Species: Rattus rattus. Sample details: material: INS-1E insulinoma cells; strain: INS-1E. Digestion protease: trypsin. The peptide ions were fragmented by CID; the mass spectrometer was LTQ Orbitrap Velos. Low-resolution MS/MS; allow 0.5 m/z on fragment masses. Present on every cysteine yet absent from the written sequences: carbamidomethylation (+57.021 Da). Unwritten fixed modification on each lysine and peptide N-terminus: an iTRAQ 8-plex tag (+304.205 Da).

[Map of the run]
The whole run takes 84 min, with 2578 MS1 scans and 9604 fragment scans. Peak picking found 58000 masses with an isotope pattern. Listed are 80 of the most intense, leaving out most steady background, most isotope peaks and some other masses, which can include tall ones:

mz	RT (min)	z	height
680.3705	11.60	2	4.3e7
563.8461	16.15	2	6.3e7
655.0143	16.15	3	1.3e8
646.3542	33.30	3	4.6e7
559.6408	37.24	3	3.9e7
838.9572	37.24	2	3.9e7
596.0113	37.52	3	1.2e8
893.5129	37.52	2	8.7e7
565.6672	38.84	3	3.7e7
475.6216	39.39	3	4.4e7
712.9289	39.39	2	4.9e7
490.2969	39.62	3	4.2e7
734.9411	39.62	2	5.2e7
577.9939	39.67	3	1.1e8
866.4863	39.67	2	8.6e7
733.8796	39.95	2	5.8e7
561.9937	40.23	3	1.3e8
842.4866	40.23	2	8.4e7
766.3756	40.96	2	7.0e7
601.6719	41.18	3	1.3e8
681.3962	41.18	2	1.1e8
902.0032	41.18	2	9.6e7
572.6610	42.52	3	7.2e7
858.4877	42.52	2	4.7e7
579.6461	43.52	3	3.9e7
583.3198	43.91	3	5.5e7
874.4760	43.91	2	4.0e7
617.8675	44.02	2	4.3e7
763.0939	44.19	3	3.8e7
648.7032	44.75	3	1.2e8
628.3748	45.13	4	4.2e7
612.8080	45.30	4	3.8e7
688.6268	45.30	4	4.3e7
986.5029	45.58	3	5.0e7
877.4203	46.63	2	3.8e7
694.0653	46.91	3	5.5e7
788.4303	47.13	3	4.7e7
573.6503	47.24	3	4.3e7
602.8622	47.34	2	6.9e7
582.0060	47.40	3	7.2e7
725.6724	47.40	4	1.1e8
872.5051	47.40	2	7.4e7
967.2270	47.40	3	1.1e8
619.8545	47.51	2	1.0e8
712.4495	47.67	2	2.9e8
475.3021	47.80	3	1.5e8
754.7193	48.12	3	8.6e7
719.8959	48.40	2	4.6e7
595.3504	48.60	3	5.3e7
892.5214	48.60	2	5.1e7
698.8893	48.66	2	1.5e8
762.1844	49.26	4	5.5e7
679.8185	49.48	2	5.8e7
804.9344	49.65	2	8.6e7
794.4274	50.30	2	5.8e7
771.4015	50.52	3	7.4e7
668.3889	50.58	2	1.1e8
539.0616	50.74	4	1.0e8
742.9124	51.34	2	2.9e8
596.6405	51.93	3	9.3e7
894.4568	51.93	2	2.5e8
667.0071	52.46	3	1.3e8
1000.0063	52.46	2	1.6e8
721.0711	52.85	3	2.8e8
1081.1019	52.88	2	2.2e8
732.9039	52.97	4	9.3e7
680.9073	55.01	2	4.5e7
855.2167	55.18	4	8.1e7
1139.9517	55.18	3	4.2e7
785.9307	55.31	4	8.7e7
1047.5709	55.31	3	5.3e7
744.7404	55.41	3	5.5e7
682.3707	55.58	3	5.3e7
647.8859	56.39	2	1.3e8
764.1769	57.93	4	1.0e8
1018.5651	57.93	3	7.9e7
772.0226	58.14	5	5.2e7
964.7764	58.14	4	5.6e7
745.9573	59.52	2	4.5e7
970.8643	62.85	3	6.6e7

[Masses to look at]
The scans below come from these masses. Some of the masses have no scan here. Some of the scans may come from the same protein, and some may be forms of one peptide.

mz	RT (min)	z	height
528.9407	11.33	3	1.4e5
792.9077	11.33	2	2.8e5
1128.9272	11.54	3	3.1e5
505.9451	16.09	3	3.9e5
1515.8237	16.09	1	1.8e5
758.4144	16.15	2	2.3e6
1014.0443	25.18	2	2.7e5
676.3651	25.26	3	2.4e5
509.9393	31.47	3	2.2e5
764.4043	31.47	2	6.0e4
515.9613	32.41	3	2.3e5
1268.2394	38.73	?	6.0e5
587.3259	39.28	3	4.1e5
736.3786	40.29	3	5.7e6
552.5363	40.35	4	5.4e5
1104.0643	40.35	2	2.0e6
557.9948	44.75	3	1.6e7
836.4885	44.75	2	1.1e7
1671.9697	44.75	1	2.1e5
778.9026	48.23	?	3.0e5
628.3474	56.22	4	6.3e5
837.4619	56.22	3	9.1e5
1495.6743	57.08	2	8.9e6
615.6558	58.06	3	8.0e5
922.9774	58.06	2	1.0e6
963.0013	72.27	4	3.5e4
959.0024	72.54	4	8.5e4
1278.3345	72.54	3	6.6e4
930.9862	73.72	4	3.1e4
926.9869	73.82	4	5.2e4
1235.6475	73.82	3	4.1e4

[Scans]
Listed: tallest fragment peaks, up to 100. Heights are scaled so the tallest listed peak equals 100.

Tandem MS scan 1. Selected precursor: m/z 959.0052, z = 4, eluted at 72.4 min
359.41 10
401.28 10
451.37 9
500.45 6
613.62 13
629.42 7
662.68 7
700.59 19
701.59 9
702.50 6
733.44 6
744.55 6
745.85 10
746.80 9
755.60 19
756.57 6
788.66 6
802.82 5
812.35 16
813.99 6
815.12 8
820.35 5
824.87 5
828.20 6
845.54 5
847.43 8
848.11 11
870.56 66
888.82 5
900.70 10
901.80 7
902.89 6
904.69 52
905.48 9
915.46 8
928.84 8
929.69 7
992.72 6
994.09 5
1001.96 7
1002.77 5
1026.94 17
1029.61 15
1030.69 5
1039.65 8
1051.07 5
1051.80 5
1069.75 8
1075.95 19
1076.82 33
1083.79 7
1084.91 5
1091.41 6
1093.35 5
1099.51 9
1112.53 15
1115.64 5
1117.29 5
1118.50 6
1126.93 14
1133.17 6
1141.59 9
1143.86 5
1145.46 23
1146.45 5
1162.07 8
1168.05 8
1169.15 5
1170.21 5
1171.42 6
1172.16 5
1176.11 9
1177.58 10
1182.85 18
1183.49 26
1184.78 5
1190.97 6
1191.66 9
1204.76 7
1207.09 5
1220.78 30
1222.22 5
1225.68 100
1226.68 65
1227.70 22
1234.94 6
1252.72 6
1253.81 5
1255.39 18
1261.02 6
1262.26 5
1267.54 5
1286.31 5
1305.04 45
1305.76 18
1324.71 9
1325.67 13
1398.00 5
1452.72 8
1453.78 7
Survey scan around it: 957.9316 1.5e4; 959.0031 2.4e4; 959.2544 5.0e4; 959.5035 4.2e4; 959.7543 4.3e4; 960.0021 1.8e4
Candidate: QGCHPFYESVIANPFVTEQVPVESLAEVLLR
Estimated confidence: confident
From: NBAS subunit of NRZ tethering complex (Nbas, F1M0U5, Rattus norvegicus)
Explained peaks:
401.28 → y3
500.45 → y4
613.62 → y11++
629.42 → y5
700.59 → y6
701.59 → y6 iso1
755.60 → b10++
812.35 → b11++
847.43 → b12++
900.70 → y8
904.69 → b13++
1026.94 → b15++
1029.61 → y9
1030.69 → y9 iso1
1075.95 → b16++
1126.93 → b17++
1177.58 → b7-NH3
1225.68 → y11
1226.68 → y11 iso1
1255.39 → b19++
1305.04 → b20++
1324.71 → y12
1452.72 → y13
1453.78 → y13 iso1

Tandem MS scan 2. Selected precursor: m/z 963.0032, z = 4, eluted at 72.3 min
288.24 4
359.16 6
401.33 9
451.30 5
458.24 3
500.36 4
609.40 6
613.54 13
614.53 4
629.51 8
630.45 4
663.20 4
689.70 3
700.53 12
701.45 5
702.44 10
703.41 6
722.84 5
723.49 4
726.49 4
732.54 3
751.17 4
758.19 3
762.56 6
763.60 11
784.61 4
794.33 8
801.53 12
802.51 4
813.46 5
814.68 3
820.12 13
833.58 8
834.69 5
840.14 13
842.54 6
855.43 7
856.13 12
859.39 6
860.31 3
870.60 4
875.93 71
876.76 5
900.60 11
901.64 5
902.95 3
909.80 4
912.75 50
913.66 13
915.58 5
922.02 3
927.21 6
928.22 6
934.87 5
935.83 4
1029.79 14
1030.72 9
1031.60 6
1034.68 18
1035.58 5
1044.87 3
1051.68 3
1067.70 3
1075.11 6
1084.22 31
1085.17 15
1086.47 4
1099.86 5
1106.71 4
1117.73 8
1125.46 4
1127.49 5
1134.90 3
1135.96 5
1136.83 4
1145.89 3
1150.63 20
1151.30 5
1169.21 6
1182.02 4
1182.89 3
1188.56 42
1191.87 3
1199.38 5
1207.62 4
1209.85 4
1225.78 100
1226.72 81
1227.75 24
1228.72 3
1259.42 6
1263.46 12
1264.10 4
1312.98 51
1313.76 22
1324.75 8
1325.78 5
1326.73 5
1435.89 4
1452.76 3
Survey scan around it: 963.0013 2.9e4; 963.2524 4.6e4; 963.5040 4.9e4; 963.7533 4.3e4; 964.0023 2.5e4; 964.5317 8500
Candidate: QGCH(ox)PFYESVIANPFVTEQVPVESLAEVLLR
Estimated confidence: unlikely
Could also be: QGCHP(ox)FYESVIANPFVTEQVPVESLAEVLLR (unlikely)
The doubt is over which residue is modified.
From: NBAS subunit of NRZ tethering complex (Nbas, F1M0U5, Rattus norvegicus), if the peptide is right
Explained peaks, taking the likeliest candidate:
288.24 → y2
401.33 → y3
500.36 → y4
613.54 → y11++
629.51 → y5
700.53 → y6
701.45 → y6 iso1
763.60 → b10++
820.12 → b11++
900.60 → y8
901.64 → y8 iso1
912.75 → b13++
1029.79 → y9
1030.72 → y9 iso1
1034.68 → b15++
1084.22 → b16++
1225.78 → y11
1226.72 → y11 iso1
1263.46 → b19++
1312.98 → b20++
1324.75 → y12
1325.78 → y12 iso1
1435.89 → y13-NH3

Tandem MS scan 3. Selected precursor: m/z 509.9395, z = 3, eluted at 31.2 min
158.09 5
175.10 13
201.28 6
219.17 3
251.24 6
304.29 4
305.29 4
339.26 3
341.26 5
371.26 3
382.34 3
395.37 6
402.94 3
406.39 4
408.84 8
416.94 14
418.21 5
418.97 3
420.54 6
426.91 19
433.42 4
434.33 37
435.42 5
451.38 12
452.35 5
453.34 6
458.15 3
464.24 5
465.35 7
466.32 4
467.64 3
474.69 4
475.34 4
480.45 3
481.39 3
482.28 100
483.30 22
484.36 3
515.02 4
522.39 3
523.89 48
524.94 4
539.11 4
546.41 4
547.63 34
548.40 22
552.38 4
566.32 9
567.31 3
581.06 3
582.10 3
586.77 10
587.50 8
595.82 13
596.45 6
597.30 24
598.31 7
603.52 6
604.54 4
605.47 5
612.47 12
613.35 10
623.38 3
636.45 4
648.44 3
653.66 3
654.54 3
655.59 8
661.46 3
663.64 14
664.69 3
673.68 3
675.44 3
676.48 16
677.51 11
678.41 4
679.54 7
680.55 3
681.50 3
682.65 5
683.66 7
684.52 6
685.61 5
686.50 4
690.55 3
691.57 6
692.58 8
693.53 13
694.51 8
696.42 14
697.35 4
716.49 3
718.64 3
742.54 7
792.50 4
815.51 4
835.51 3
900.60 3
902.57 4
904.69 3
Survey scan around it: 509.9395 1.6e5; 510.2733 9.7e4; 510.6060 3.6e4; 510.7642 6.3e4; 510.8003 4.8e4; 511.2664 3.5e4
Candidate: ELERVDSGYR
Estimated confidence: confident
From: Glutaryl-CoA dehydrogenase, mitochondrial (Gcdh, A6IY64, Rattus norvegicus)
Explained peaks:
175.10 → y1
395.37 → y3
416.94 → b4++
426.91 → y7++
434.33 → b1
435.42 → b1 iso1
482.28 → y4
483.30 → y4 iso1
523.89 → b6++
547.63 → y9++
595.82 → b8++
597.30 → y5
598.31 → y5 iso1
648.44 → a3
676.48 → b3
696.42 → y6
697.35 → y6 iso1

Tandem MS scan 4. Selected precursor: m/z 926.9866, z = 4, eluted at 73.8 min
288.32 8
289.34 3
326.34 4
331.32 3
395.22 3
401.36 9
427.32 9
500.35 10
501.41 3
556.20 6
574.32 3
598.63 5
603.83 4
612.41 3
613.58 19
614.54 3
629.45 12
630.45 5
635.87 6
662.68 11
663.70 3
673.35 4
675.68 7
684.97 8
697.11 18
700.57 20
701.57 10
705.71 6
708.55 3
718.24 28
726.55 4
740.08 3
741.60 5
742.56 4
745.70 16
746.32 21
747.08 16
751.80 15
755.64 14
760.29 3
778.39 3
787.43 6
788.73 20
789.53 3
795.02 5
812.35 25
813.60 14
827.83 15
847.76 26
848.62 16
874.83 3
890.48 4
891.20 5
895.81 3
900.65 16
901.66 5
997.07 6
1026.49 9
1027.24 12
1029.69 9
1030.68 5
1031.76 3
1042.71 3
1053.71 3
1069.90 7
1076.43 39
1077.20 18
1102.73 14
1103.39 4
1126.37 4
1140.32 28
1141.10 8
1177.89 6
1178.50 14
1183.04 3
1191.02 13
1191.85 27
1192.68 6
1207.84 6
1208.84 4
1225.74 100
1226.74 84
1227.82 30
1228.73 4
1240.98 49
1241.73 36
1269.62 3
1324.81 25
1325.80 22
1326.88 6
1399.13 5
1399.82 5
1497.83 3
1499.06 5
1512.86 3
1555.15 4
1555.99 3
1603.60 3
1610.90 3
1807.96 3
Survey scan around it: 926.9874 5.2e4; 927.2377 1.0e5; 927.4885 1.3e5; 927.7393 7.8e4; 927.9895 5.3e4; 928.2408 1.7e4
Candidate: QGCHPFYESVIANPFVTEVPVESLAEVLLR
Estimated confidence: confident
From: a variant or close relative of NBAS subunit of NRZ tethering complex (Nbas, F1M0U5, Rattus norvegicus)
Explained peaks:
288.32 → y2
401.36 → y3
500.35 → y4
501.41 → y4 iso1
612.41 → y5-NH3
613.58 → y11++
629.45 → y5
630.45 → y5 iso1
662.68 → b8++
700.57 → y6
701.57 → y6 iso1
755.64 → b10++
787.43 → b4
812.35 → b11++
827.83 → y15++
847.76 → b12++
900.65 → y8
901.66 → y8 iso1
1026.49 → b15++
1029.69 → y9
1030.68 → y9 iso1
1076.43 → b16++
1191.02 → b18++
1191.85 → y22++
1207.84 → y11-H2O
1208.84 → y11-H2O iso1
1225.74 → y11
1226.74 → y11 iso1
1240.98 → b19++
1324.81 → y12
1325.80 → y12 iso1
1603.60 → b26++
1807.96 → b13

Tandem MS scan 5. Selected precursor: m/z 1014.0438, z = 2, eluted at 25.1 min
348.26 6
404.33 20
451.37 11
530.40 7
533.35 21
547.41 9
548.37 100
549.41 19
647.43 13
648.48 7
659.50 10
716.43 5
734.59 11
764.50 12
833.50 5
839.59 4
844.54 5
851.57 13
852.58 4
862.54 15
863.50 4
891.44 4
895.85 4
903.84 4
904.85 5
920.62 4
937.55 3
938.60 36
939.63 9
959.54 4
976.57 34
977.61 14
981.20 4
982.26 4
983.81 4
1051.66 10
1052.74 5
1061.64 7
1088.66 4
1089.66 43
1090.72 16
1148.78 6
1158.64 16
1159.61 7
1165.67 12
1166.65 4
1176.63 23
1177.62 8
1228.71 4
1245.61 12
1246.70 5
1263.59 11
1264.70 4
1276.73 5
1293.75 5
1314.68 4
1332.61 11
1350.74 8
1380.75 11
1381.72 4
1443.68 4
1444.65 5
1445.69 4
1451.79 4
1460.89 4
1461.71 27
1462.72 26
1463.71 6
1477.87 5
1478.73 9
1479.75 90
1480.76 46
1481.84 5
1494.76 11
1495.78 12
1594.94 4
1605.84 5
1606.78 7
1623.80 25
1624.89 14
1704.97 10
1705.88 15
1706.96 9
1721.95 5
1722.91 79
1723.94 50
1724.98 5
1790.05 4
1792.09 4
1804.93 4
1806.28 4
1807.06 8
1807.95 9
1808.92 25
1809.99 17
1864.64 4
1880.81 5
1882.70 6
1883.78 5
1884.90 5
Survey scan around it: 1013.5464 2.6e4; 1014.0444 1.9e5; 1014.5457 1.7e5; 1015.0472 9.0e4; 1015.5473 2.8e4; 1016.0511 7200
Candidate: VENSQNLSSSEPK
Estimated confidence: confident
From: Ral GTPase-activating protein subunit alpha-2 (Ralgapa2, P86411, Rattus norvegicus)
Explained peaks:
404.33 → b1
451.37 → y1
530.40 → y2-H2O
533.35 → b2
548.37 → y2
549.41 → y2 iso1
647.43 → b3
648.48 → b3 iso1
659.50 → y3-H2O
716.43 → b4-H2O
734.59 → b4
764.50 → y4
833.50 → y5-H2O
844.54 → b5-H2O
851.57 → y5
852.58 → y5 iso1
862.54 → b5
863.50 → b5 iso1
920.62 → y6-H2O
938.60 → y6
939.63 → y6 iso1
959.54 → b6-NH3
976.57 → b6
977.61 → b6 iso1
1051.66 → y7
1052.74 → y7 iso1
1061.64 → a7
1089.66 → b7
1090.72 → b7 iso1
1158.64 → b8-H2O
1165.67 → y8
1166.65 → y8 iso1
1176.63 → b8
1177.62 → b8 iso1
1245.61 → b9-H2O
1263.59 → b9
1264.70 → b9 iso1
1276.73 → y9-NH3
1293.75 → y9
1350.74 → b10
1380.75 → y10
1381.72 → y10 iso1
1451.79 → a11
1461.71 → b11-H2O
1477.87 → y11-NH3
1479.75 → b11
1480.76 → b11 iso1
1494.76 → y11
1495.78 → y11 iso1
1605.84 → y12-H2O
1606.78 → y12-NH3
1623.80 → y12
1624.89 → y12 iso1

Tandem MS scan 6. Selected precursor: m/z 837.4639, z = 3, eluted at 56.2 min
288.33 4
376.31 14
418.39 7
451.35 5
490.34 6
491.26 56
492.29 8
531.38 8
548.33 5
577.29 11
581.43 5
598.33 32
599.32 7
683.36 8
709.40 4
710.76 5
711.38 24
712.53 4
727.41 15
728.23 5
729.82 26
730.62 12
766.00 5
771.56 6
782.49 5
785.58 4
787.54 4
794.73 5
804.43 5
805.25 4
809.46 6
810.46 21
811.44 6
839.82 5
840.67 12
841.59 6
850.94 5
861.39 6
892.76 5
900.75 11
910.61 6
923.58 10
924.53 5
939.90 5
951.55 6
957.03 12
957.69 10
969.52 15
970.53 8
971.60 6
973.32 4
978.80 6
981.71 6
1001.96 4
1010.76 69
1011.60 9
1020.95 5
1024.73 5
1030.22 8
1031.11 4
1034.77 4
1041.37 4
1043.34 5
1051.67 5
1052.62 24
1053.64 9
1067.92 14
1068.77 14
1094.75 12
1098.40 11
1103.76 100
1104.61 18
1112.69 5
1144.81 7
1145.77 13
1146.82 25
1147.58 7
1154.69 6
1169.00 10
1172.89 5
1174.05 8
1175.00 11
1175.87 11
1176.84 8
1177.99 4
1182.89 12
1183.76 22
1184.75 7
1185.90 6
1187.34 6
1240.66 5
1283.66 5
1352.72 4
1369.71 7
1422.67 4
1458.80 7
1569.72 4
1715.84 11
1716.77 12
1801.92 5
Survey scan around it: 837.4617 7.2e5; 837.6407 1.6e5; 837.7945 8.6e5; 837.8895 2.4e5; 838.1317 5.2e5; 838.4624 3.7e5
Candidate: ADGYVLEGKELEFYLR
Estimated confidence: confident
From: Small ribosomal subunit protein eS8 (Rps8, P62243, Rattus norvegicus)
Explained peaks:
288.33 → y2
376.31 → b1
451.35 → y3
491.26 → b2
492.29 → b2 iso1
548.33 → b3
581.43 → y4-NH3
598.33 → y4
599.32 → y4 iso1
683.36 → a4
709.40 → y5-H2O
711.38 → b4
712.53 → b4 iso1
727.41 → y5
728.23 → y5 iso1
729.82 → y9++
771.56 → b9++
782.49 → a5
810.46 → b5
811.44 → b5 iso1
840.67 → y6
841.59 → y6 iso1
850.94 → y11++
892.76 → b11++
900.75 → y12++
923.58 → b6
924.53 → b6 iso1
951.55 → y7-H2O
957.03 → b12++
969.52 → y7
970.53 → y7 iso1
1010.76 → y14++
1052.62 → b7
1053.64 → b7 iso1
1067.92 → y15++
1169.00 → b15++
1458.80 → y9

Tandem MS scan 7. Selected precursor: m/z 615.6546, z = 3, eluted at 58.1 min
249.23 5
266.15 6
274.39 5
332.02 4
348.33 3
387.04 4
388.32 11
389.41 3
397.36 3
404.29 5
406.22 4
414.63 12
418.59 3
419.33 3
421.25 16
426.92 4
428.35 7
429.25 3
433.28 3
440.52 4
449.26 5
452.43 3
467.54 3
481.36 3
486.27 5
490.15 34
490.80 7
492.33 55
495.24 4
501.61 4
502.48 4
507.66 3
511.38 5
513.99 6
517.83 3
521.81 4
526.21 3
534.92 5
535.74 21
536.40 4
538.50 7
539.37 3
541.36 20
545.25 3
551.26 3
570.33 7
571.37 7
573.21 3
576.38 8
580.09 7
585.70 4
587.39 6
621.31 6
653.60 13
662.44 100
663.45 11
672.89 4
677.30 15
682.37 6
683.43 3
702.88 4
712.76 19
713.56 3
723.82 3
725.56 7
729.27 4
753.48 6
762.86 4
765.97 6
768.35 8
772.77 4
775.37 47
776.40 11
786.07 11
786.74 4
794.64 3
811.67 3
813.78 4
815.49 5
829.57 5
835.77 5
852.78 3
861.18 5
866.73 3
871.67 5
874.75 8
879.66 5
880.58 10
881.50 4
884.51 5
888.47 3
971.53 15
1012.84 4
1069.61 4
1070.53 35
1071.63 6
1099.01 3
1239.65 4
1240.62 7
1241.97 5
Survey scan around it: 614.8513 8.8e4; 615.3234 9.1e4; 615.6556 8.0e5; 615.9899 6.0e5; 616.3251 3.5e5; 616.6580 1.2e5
Candidate: TFEECVLGLAM(ox)VR
Estimated confidence: confident
From: Pre-mRNA-processing factor 39 (Prpf39, D4A5S9, Rattus norvegicus)
Explained peaks:
388.32 → y7++
404.29 → y3-NH3
421.25 → y3
492.33 → y4
517.83 → y9++
535.74 → b6++
587.39 → y5-H2O
662.44 → y6
663.45 → y6 iso1
677.30 → b9++
682.37 → b3
683.43 → b3 iso1
712.76 → b10++
775.37 → y7
776.40 → y7 iso1
971.53 → b5
1070.53 → b6
1071.63 → b6 iso1
1240.62 → b8

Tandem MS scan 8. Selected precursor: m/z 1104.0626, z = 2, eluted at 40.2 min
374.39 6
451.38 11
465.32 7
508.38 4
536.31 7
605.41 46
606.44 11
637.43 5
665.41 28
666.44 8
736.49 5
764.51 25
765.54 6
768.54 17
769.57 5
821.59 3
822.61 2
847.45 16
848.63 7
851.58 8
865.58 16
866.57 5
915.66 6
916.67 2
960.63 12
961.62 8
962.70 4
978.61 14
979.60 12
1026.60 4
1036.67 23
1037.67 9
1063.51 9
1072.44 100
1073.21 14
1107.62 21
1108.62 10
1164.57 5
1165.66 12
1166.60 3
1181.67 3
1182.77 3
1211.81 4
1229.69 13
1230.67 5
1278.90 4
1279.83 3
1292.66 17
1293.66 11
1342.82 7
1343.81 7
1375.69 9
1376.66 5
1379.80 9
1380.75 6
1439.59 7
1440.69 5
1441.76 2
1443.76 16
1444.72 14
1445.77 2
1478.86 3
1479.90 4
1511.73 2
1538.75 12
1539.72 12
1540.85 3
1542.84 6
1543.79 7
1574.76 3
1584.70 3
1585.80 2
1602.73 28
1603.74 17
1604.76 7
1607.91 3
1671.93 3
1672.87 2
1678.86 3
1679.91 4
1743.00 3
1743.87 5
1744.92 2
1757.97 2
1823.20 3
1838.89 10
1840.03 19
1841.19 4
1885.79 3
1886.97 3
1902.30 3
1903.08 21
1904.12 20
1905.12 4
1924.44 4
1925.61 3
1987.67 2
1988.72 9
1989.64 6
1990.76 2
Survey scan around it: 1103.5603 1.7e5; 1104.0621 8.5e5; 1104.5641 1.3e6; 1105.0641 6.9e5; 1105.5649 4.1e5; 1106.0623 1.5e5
Candidate: CAEVTLEGQM(ox)YPGK
Estimated confidence: confident
From: LRP chaperone MESD (Mesd, Q5U2R7, Rattus norvegicus)
Explained peaks:
451.38 → y1
465.32 → b1
536.31 → b2
605.41 → y3
606.44 → y3 iso1
637.43 → a3
665.41 → b3
666.44 → b3 iso1
736.49 → a4
764.51 → b4
765.54 → b4 iso1
768.54 → y4
769.57 → y4 iso1
847.45 → b5-H2O
848.63 → b5-H2O iso1
865.58 → b5
866.57 → b5 iso1
915.66 → y5
916.67 → y5 iso1
960.63 → b6-H2O
961.62 → b6-H2O iso1
978.61 → b6
1026.60 → y6-NH3
1107.62 → b7
1108.62 → b7 iso1
1164.57 → b8
1229.69 → y8
1230.67 → y8 iso1
1292.66 → b9
1293.66 → b9 iso1
1342.82 → y9
1343.81 → y9 iso1
1443.76 → y10
1444.72 → y10 iso1
1542.84 → y11
1543.79 → y11 iso1
1602.73 → b11
1603.74 → b11 iso1
1671.93 → y12
1672.87 → y12 iso1
1743.00 → y13

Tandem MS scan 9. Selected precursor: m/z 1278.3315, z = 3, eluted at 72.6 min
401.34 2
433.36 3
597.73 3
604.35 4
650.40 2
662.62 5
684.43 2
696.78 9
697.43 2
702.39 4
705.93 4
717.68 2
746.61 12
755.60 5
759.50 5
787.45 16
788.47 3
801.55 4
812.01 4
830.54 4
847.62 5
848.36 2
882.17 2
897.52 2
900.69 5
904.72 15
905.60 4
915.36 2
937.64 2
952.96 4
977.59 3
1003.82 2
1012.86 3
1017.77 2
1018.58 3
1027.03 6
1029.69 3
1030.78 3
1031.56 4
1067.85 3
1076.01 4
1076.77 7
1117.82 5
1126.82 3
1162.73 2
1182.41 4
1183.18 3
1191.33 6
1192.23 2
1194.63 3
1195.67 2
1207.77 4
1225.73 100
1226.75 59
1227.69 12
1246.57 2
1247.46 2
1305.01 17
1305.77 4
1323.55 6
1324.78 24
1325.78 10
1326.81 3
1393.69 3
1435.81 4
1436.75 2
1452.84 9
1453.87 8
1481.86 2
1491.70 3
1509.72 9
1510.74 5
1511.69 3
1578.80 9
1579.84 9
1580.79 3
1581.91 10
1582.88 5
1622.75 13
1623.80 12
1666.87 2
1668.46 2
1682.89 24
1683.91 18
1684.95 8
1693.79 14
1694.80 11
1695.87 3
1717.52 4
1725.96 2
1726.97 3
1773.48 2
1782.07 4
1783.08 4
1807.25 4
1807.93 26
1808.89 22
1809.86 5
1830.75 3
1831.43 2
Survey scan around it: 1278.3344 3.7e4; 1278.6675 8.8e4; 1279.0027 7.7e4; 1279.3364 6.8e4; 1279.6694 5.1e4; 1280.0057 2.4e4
Same neutral mass as scan 1, at another charge and at about the same time. Recurring here: that scan's b16++, b20++, y3, y8, y9, y11, y12 and y13.
Candidate: QGCHPFYESVIANPFVTEQVPVESLAEVLLR
Estimated confidence: confident
From: NBAS subunit of NRZ tethering complex (Nbas, F1M0U5, Rattus norvegicus)
Explained peaks:
401.34 → y3
433.36 → b1
696.78 → b9-H2O++
705.93 → b9++
787.45 → b4
788.47 → b4 iso1
812.01 → b11++
847.62 → b12++
900.69 → y8
904.72 → b13++
952.96 → b14++
1029.69 → y9
1030.78 → y9 iso1
1031.56 → b6
1076.01 → b16++
1191.33 → b18++
1194.63 → b7
1195.67 → b7 iso1
1207.77 → y11-H2O
1225.73 → y11
1226.75 → y11 iso1
1305.01 → b20++
1323.55 → b8
1324.78 → y12
1325.78 → y12 iso1
1435.81 → y13-NH3
1436.75 → y13-NH3 iso1
1452.84 → y13
1453.87 → y13 iso1
1491.70 → b10-H2O
1509.72 → b10
1581.91 → y14
1582.88 → y14 iso1
1622.75 → b11
1623.80 → b11 iso1
1682.89 → y15
1683.91 → y15 iso1
1693.79 → b12
1694.80 → b12 iso1
1782.07 → y16
1783.08 → y16 iso1
1807.93 → b13
1808.89 → b13 iso1

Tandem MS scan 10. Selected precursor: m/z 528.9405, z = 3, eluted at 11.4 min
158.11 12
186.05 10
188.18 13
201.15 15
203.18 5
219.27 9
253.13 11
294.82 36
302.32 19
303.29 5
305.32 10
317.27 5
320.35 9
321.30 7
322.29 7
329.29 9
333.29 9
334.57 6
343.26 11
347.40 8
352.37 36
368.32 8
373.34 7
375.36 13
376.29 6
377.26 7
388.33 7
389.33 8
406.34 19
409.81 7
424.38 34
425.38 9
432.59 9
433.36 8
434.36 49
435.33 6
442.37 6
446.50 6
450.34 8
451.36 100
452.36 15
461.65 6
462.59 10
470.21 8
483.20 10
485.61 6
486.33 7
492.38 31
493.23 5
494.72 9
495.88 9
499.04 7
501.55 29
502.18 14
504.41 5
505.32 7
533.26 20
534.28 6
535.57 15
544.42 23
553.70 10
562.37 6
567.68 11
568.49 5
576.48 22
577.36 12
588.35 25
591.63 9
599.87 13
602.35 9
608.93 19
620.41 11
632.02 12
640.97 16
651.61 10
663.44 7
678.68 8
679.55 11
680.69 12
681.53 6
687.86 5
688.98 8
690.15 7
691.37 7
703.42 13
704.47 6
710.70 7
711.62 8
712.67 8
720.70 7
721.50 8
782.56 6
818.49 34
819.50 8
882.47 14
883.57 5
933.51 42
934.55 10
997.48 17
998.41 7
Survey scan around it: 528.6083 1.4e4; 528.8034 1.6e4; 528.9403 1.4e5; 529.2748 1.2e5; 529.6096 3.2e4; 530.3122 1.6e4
Candidate: EVSM(ox)DDHK
Estimated confidence: confident
From: Sodium/potassium-transporting ATPase subunit alpha-1 (Atp1a1, P06685, Rattus norvegicus)
Explained peaks:
294.82 → y2++
352.37 → y3++
375.36 → b4-H2O++
406.34 → a1
409.81 → y4++
434.36 → b1
435.33 → b1 iso1
451.36 → y1
452.36 → y1 iso1
483.20 → y5++
505.32 → a2
533.26 → b2
534.28 → b2 iso1
576.48 → y7++
588.35 → y2
602.35 → b3-H2O
620.41 → b3
703.42 → y3
704.47 → y3 iso1
818.49 → y4
819.50 → y4 iso1
882.47 → b5
883.57 → b5 iso1
997.48 → b6
998.41 → b6 iso1

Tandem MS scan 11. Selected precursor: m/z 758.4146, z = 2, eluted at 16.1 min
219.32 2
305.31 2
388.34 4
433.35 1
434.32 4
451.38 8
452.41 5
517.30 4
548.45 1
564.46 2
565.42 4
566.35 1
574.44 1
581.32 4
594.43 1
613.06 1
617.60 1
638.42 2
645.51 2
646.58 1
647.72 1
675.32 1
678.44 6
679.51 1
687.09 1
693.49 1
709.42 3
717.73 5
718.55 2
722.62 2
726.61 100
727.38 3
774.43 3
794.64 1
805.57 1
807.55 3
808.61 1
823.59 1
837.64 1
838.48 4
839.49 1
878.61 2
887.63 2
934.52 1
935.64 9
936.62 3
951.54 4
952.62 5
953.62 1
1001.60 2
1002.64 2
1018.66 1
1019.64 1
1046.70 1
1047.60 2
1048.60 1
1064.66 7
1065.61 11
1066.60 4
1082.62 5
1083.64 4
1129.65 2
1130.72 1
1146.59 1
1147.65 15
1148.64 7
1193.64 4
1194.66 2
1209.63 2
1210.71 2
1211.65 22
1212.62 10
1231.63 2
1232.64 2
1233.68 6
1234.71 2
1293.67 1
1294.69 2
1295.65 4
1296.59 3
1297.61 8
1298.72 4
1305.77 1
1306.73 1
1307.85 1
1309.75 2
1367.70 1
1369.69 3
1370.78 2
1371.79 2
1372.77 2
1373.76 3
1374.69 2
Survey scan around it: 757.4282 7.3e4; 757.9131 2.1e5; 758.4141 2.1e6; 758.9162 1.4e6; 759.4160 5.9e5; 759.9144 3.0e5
Candidate: M(ox)EGAEINK
Estimated confidence: probable
From: Kinesin-like protein (Kif2c, D3ZQG8, Rattus norvegicus)
Explained peaks:
434.32 → y1-NH3
451.38 → y1
565.42 → y2
566.35 → y2 iso1
581.32 → b2
678.44 → y3
679.51 → y3 iso1
709.42 → b4
807.55 → y4
808.61 → y4 iso1
838.48 → b5
839.49 → b5 iso1
935.64 → y6
936.62 → y6 iso1
951.54 → b6
1064.66 → y7
1065.61 → b7
1066.60 → b7 iso1

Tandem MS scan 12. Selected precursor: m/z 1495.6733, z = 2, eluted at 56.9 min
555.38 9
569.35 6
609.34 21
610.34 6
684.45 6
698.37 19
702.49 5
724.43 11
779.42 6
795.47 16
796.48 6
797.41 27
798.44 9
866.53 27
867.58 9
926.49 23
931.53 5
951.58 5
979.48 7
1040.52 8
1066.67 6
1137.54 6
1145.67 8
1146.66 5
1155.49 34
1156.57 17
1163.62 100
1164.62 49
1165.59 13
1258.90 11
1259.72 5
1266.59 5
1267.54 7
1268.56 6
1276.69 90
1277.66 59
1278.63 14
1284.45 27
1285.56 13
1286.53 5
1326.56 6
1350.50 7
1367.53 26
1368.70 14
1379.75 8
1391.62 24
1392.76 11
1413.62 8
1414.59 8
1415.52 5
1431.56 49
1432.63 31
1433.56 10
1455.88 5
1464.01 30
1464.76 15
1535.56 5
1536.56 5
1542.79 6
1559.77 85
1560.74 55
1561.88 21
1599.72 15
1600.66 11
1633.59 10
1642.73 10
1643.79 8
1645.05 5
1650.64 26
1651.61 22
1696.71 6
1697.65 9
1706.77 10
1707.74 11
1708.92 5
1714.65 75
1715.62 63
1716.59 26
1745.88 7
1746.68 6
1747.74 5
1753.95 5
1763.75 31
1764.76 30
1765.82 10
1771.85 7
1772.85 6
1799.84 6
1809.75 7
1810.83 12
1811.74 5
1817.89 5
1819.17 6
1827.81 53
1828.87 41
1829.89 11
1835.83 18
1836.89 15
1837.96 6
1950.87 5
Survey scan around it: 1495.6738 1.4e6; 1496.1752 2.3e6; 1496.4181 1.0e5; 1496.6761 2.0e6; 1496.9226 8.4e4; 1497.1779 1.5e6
Candidate: unknown

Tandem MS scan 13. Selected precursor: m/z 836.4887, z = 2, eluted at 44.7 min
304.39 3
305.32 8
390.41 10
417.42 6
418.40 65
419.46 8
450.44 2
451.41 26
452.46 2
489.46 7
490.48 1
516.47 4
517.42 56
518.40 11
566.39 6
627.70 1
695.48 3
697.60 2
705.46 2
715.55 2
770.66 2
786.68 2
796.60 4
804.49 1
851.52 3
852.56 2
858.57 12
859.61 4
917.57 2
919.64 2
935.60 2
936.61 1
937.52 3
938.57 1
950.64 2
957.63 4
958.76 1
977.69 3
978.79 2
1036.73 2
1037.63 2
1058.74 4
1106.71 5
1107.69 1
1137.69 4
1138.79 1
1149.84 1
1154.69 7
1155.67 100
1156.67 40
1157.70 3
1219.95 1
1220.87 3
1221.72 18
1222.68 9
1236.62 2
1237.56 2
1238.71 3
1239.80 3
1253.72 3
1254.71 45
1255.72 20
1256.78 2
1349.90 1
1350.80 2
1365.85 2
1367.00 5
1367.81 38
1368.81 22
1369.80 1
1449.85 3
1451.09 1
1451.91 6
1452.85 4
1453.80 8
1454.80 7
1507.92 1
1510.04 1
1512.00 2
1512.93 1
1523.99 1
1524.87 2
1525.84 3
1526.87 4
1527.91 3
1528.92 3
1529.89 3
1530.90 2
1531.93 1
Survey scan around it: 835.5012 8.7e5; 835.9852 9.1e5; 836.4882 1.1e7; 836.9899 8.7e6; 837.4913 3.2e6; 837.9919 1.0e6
Candidate: IVPTVYEDK
Estimated confidence: confident
From: Endoplasmic reticulum-Golgi intermediate compartment protein (Ergic1, A0ABK0LBR7, Rattus norvegicus)
Explained peaks:
390.41 → a1
418.40 → b1
419.46 → b1 iso1
451.41 → y1
452.46 → y1 iso1
489.46 → a2
517.42 → b2
518.40 → b2 iso1
566.39 → y2
695.48 → y3
715.55 → b4
786.68 → a5
796.60 → b5-H2O
858.57 → y4
859.61 → y4 iso1
957.63 → y5
958.76 → y5 iso1
977.69 → b6
978.79 → b6 iso1
1058.74 → y6
1106.71 → b7
1107.69 → b7 iso1
1137.69 → y7-H2O
1138.79 → y7-H2O iso1
1155.67 → y7
1156.67 → y7 iso1
1221.72 → b8
1222.68 → b8 iso1
1254.71 → y8
1255.72 → y8 iso1

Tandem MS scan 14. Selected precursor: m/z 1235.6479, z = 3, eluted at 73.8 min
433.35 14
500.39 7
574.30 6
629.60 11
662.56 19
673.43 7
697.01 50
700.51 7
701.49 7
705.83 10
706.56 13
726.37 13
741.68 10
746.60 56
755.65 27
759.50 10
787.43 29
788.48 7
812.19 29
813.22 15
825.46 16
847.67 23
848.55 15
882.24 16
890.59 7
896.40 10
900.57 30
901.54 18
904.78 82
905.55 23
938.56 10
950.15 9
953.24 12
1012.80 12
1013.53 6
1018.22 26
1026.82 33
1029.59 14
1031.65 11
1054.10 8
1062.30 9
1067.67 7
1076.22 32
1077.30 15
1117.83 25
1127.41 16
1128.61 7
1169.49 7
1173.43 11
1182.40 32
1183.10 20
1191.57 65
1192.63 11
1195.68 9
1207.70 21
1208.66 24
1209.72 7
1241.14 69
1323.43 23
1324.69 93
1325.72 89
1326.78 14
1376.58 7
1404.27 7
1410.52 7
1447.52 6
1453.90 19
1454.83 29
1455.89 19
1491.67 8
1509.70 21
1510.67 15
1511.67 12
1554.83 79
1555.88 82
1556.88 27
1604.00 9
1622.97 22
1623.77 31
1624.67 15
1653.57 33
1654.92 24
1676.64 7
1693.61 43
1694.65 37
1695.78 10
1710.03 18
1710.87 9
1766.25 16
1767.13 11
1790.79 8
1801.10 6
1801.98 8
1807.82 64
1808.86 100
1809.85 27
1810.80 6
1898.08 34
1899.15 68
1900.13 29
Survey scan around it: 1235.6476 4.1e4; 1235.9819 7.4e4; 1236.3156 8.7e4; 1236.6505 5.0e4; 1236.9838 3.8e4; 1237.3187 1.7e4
Same neutral mass as scan 4, in a different charge state and at about the same time. Recurring here: scan 4's b15++, b16++, y4, y5, y6, y8, y9 and y12.
Candidate: QGCHPFYESVIANPFVTEVPVESLAEVLLR
Estimated confidence: confident
From: a variant or close relative of NBAS subunit of NRZ tethering complex (Nbas, F1M0U5, Rattus norvegicus)
Explained peaks:
433.35 → b1
500.39 → y4
629.60 → y5
662.56 → b8++
700.51 → y6
705.83 → b9++
755.65 → b10++
787.43 → b4
788.48 → b4 iso1
812.19 → b11++
847.67 → b12++
900.57 → y8
901.54 → y8 iso1
904.78 → b13++
953.24 → b14++
1026.82 → b15++
1029.59 → y9
1031.65 → b6
1076.22 → b16++
1191.57 → y22++ or b18++
1207.70 → y11-H2O
1208.66 → y11-NH3
1209.72 → y11-NH3 iso1
1323.43 → b8
1324.69 → y12
1325.72 → y12 iso1
1410.52 → b9
1453.90 → y13
1491.67 → b10-H2O
1509.70 → b10
1510.67 → b10 iso1
1554.83 → y14
1555.88 → y14 iso1
1676.64 → b12-NH3
1693.61 → b12
1694.65 → b12 iso1
1766.25 → b29++
1790.79 → b13-NH3
1801.10 → y16
1801.98 → y16 iso1
1807.82 → b13
1898.08 → y17

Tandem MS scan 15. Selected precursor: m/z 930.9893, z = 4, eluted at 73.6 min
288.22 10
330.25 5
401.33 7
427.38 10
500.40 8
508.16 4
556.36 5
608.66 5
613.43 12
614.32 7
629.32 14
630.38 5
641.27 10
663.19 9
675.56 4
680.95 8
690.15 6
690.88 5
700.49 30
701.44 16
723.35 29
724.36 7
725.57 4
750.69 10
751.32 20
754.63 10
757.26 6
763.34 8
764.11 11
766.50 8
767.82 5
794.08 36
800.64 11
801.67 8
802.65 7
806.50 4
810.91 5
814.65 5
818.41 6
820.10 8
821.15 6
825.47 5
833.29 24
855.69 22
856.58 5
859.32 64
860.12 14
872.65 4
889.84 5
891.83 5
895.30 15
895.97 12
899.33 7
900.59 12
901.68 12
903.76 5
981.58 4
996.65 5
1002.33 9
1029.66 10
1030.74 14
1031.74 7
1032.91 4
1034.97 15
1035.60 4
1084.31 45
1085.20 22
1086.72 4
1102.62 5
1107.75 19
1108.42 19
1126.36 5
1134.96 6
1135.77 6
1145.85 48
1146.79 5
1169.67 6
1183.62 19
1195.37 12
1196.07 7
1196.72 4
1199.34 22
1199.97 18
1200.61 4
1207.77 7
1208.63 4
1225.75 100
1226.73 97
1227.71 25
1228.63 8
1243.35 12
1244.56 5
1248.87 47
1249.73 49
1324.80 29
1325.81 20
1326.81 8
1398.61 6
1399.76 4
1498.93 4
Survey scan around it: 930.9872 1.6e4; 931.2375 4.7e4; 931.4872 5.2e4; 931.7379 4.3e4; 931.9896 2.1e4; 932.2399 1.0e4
Candidate: no peptide assigned

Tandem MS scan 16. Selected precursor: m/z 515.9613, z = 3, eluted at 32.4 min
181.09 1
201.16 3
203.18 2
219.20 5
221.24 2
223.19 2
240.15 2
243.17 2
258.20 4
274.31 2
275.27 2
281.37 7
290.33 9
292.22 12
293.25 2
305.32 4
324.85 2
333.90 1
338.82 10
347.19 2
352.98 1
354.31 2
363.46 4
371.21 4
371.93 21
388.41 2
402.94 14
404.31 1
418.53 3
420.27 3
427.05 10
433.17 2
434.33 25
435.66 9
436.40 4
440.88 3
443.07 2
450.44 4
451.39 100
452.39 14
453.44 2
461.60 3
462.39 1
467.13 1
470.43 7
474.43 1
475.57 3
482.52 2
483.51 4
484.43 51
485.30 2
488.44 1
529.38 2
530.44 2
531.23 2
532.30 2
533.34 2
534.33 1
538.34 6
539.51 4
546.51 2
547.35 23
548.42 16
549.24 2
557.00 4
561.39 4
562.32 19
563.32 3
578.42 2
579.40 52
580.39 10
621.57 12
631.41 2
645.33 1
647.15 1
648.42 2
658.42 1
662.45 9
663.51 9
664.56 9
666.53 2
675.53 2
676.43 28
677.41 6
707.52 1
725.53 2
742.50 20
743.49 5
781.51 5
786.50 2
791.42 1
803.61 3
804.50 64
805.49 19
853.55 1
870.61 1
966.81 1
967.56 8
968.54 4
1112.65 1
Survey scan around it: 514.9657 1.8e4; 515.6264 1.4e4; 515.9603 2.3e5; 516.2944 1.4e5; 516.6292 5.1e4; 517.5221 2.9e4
Candidate: ELEQYQK
Estimated confidence: confident
From: High mobility group protein 20A (Hmg20a, A0A8I6ATE6, Rattus norvegicus)
Explained peaks:
290.33 → y2++
338.82 → b3++
371.93 → y3++
402.94 → b4++
434.33 → b1
435.66 → y4++
451.39 → y1
452.39 → y1 iso1
484.43 → b5++
547.35 → b2
557.00 → y6++
561.39 → y2-H2O
562.32 → y2-NH3
563.32 → y2-NH3 iso1
579.40 → y2
580.39 → y2 iso1
676.43 → b3
677.41 → b3 iso1
725.53 → y3-NH3
742.50 → y3
743.49 → y3 iso1
804.50 → b4
805.49 → b4 iso1
967.56 → b5
968.54 → b5 iso1

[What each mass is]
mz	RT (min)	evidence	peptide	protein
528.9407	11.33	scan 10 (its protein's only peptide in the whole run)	EVSM(ox)DDHK	Atp1a1 (rests on one peptide)
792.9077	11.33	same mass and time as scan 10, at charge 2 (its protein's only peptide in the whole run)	EVSM(ox)DDHK	Atp1a1 (rests on one peptide)
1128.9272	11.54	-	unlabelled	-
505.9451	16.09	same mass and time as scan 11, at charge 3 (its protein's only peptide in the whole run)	M(ox)EGAEINK	Kif2c (rests on one peptide)
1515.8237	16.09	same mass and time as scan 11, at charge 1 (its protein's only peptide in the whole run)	M(ox)EGAEINK	Kif2c (rests on one peptide)
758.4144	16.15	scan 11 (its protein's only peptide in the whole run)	M(ox)EGAEINK	Kif2c (rests on one peptide)
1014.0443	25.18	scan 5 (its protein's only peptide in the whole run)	VENSQNLSSSEPK	Ralgapa2 (rests on one peptide)
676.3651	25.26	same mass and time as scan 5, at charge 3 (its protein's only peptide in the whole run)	VENSQNLSSSEPK	Ralgapa2 (rests on one peptide)
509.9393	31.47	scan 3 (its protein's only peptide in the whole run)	ELERVDSGYR	Gcdh (rests on one peptide)
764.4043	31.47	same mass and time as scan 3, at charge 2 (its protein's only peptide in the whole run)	ELERVDSGYR	Gcdh (rests on one peptide)
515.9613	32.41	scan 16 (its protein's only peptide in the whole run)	ELEQYQK	Hmg20a (rests on one peptide)
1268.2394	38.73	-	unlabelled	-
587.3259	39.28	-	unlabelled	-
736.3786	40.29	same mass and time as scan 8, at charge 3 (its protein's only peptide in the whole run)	CAEVTLEGQM(ox)YPGK	Mesd (rests on one peptide)
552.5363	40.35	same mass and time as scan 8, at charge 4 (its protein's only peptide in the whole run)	CAEVTLEGQM(ox)YPGK	Mesd (rests on one peptide)
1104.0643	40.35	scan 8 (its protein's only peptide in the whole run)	CAEVTLEGQM(ox)YPGK	Mesd (rests on one peptide)
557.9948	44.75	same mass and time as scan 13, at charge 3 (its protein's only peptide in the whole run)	IVPTVYEDK	Ergic1 (rests on one peptide)
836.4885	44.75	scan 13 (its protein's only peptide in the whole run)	IVPTVYEDK	Ergic1 (rests on one peptide)
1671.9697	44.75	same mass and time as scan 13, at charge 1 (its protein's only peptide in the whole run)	IVPTVYEDK	Ergic1 (rests on one peptide)
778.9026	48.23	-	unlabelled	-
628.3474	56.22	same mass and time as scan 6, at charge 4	ADGYVLEGKELEFYLR	Rps8
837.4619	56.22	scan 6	ADGYVLEGKELEFYLR	Rps8
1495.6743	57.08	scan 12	unlabelled	-
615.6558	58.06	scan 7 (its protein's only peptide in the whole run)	TFEECVLGLAM(ox)VR	Prpf39 (rests on one peptide)
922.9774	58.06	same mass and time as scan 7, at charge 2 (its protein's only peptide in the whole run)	TFEECVLGLAM(ox)VR	Prpf39 (rests on one peptide)
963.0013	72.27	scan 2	QGCH(ox)PFYESVIANPFVTEQVPVESLAEVLLR (only a guess)	Nbas, if the peptide is right
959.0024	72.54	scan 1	QGCHPFYESVIANPFVTEQVPVESLAEVLLR	Nbas
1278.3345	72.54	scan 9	QGCHPFYESVIANPFVTEQVPVESLAEVLLR	Nbas
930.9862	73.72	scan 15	unlabelled	-
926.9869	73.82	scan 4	QGCHPFYESVIANPFVTEVPVESLAEVLLR	a variant or close relative of Nbas
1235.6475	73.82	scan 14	QGCHPFYESVIANPFVTEVPVESLAEVLLR	a variant or close relative of Nbas

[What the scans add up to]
- Scans 1, 4, 9 and 14: 2 peptides of NBAS subunit of NRZ tethering complex (Nbas, F1M0U5, Rattus norvegicus) or of its close relatives. Scan 2 may belong here too.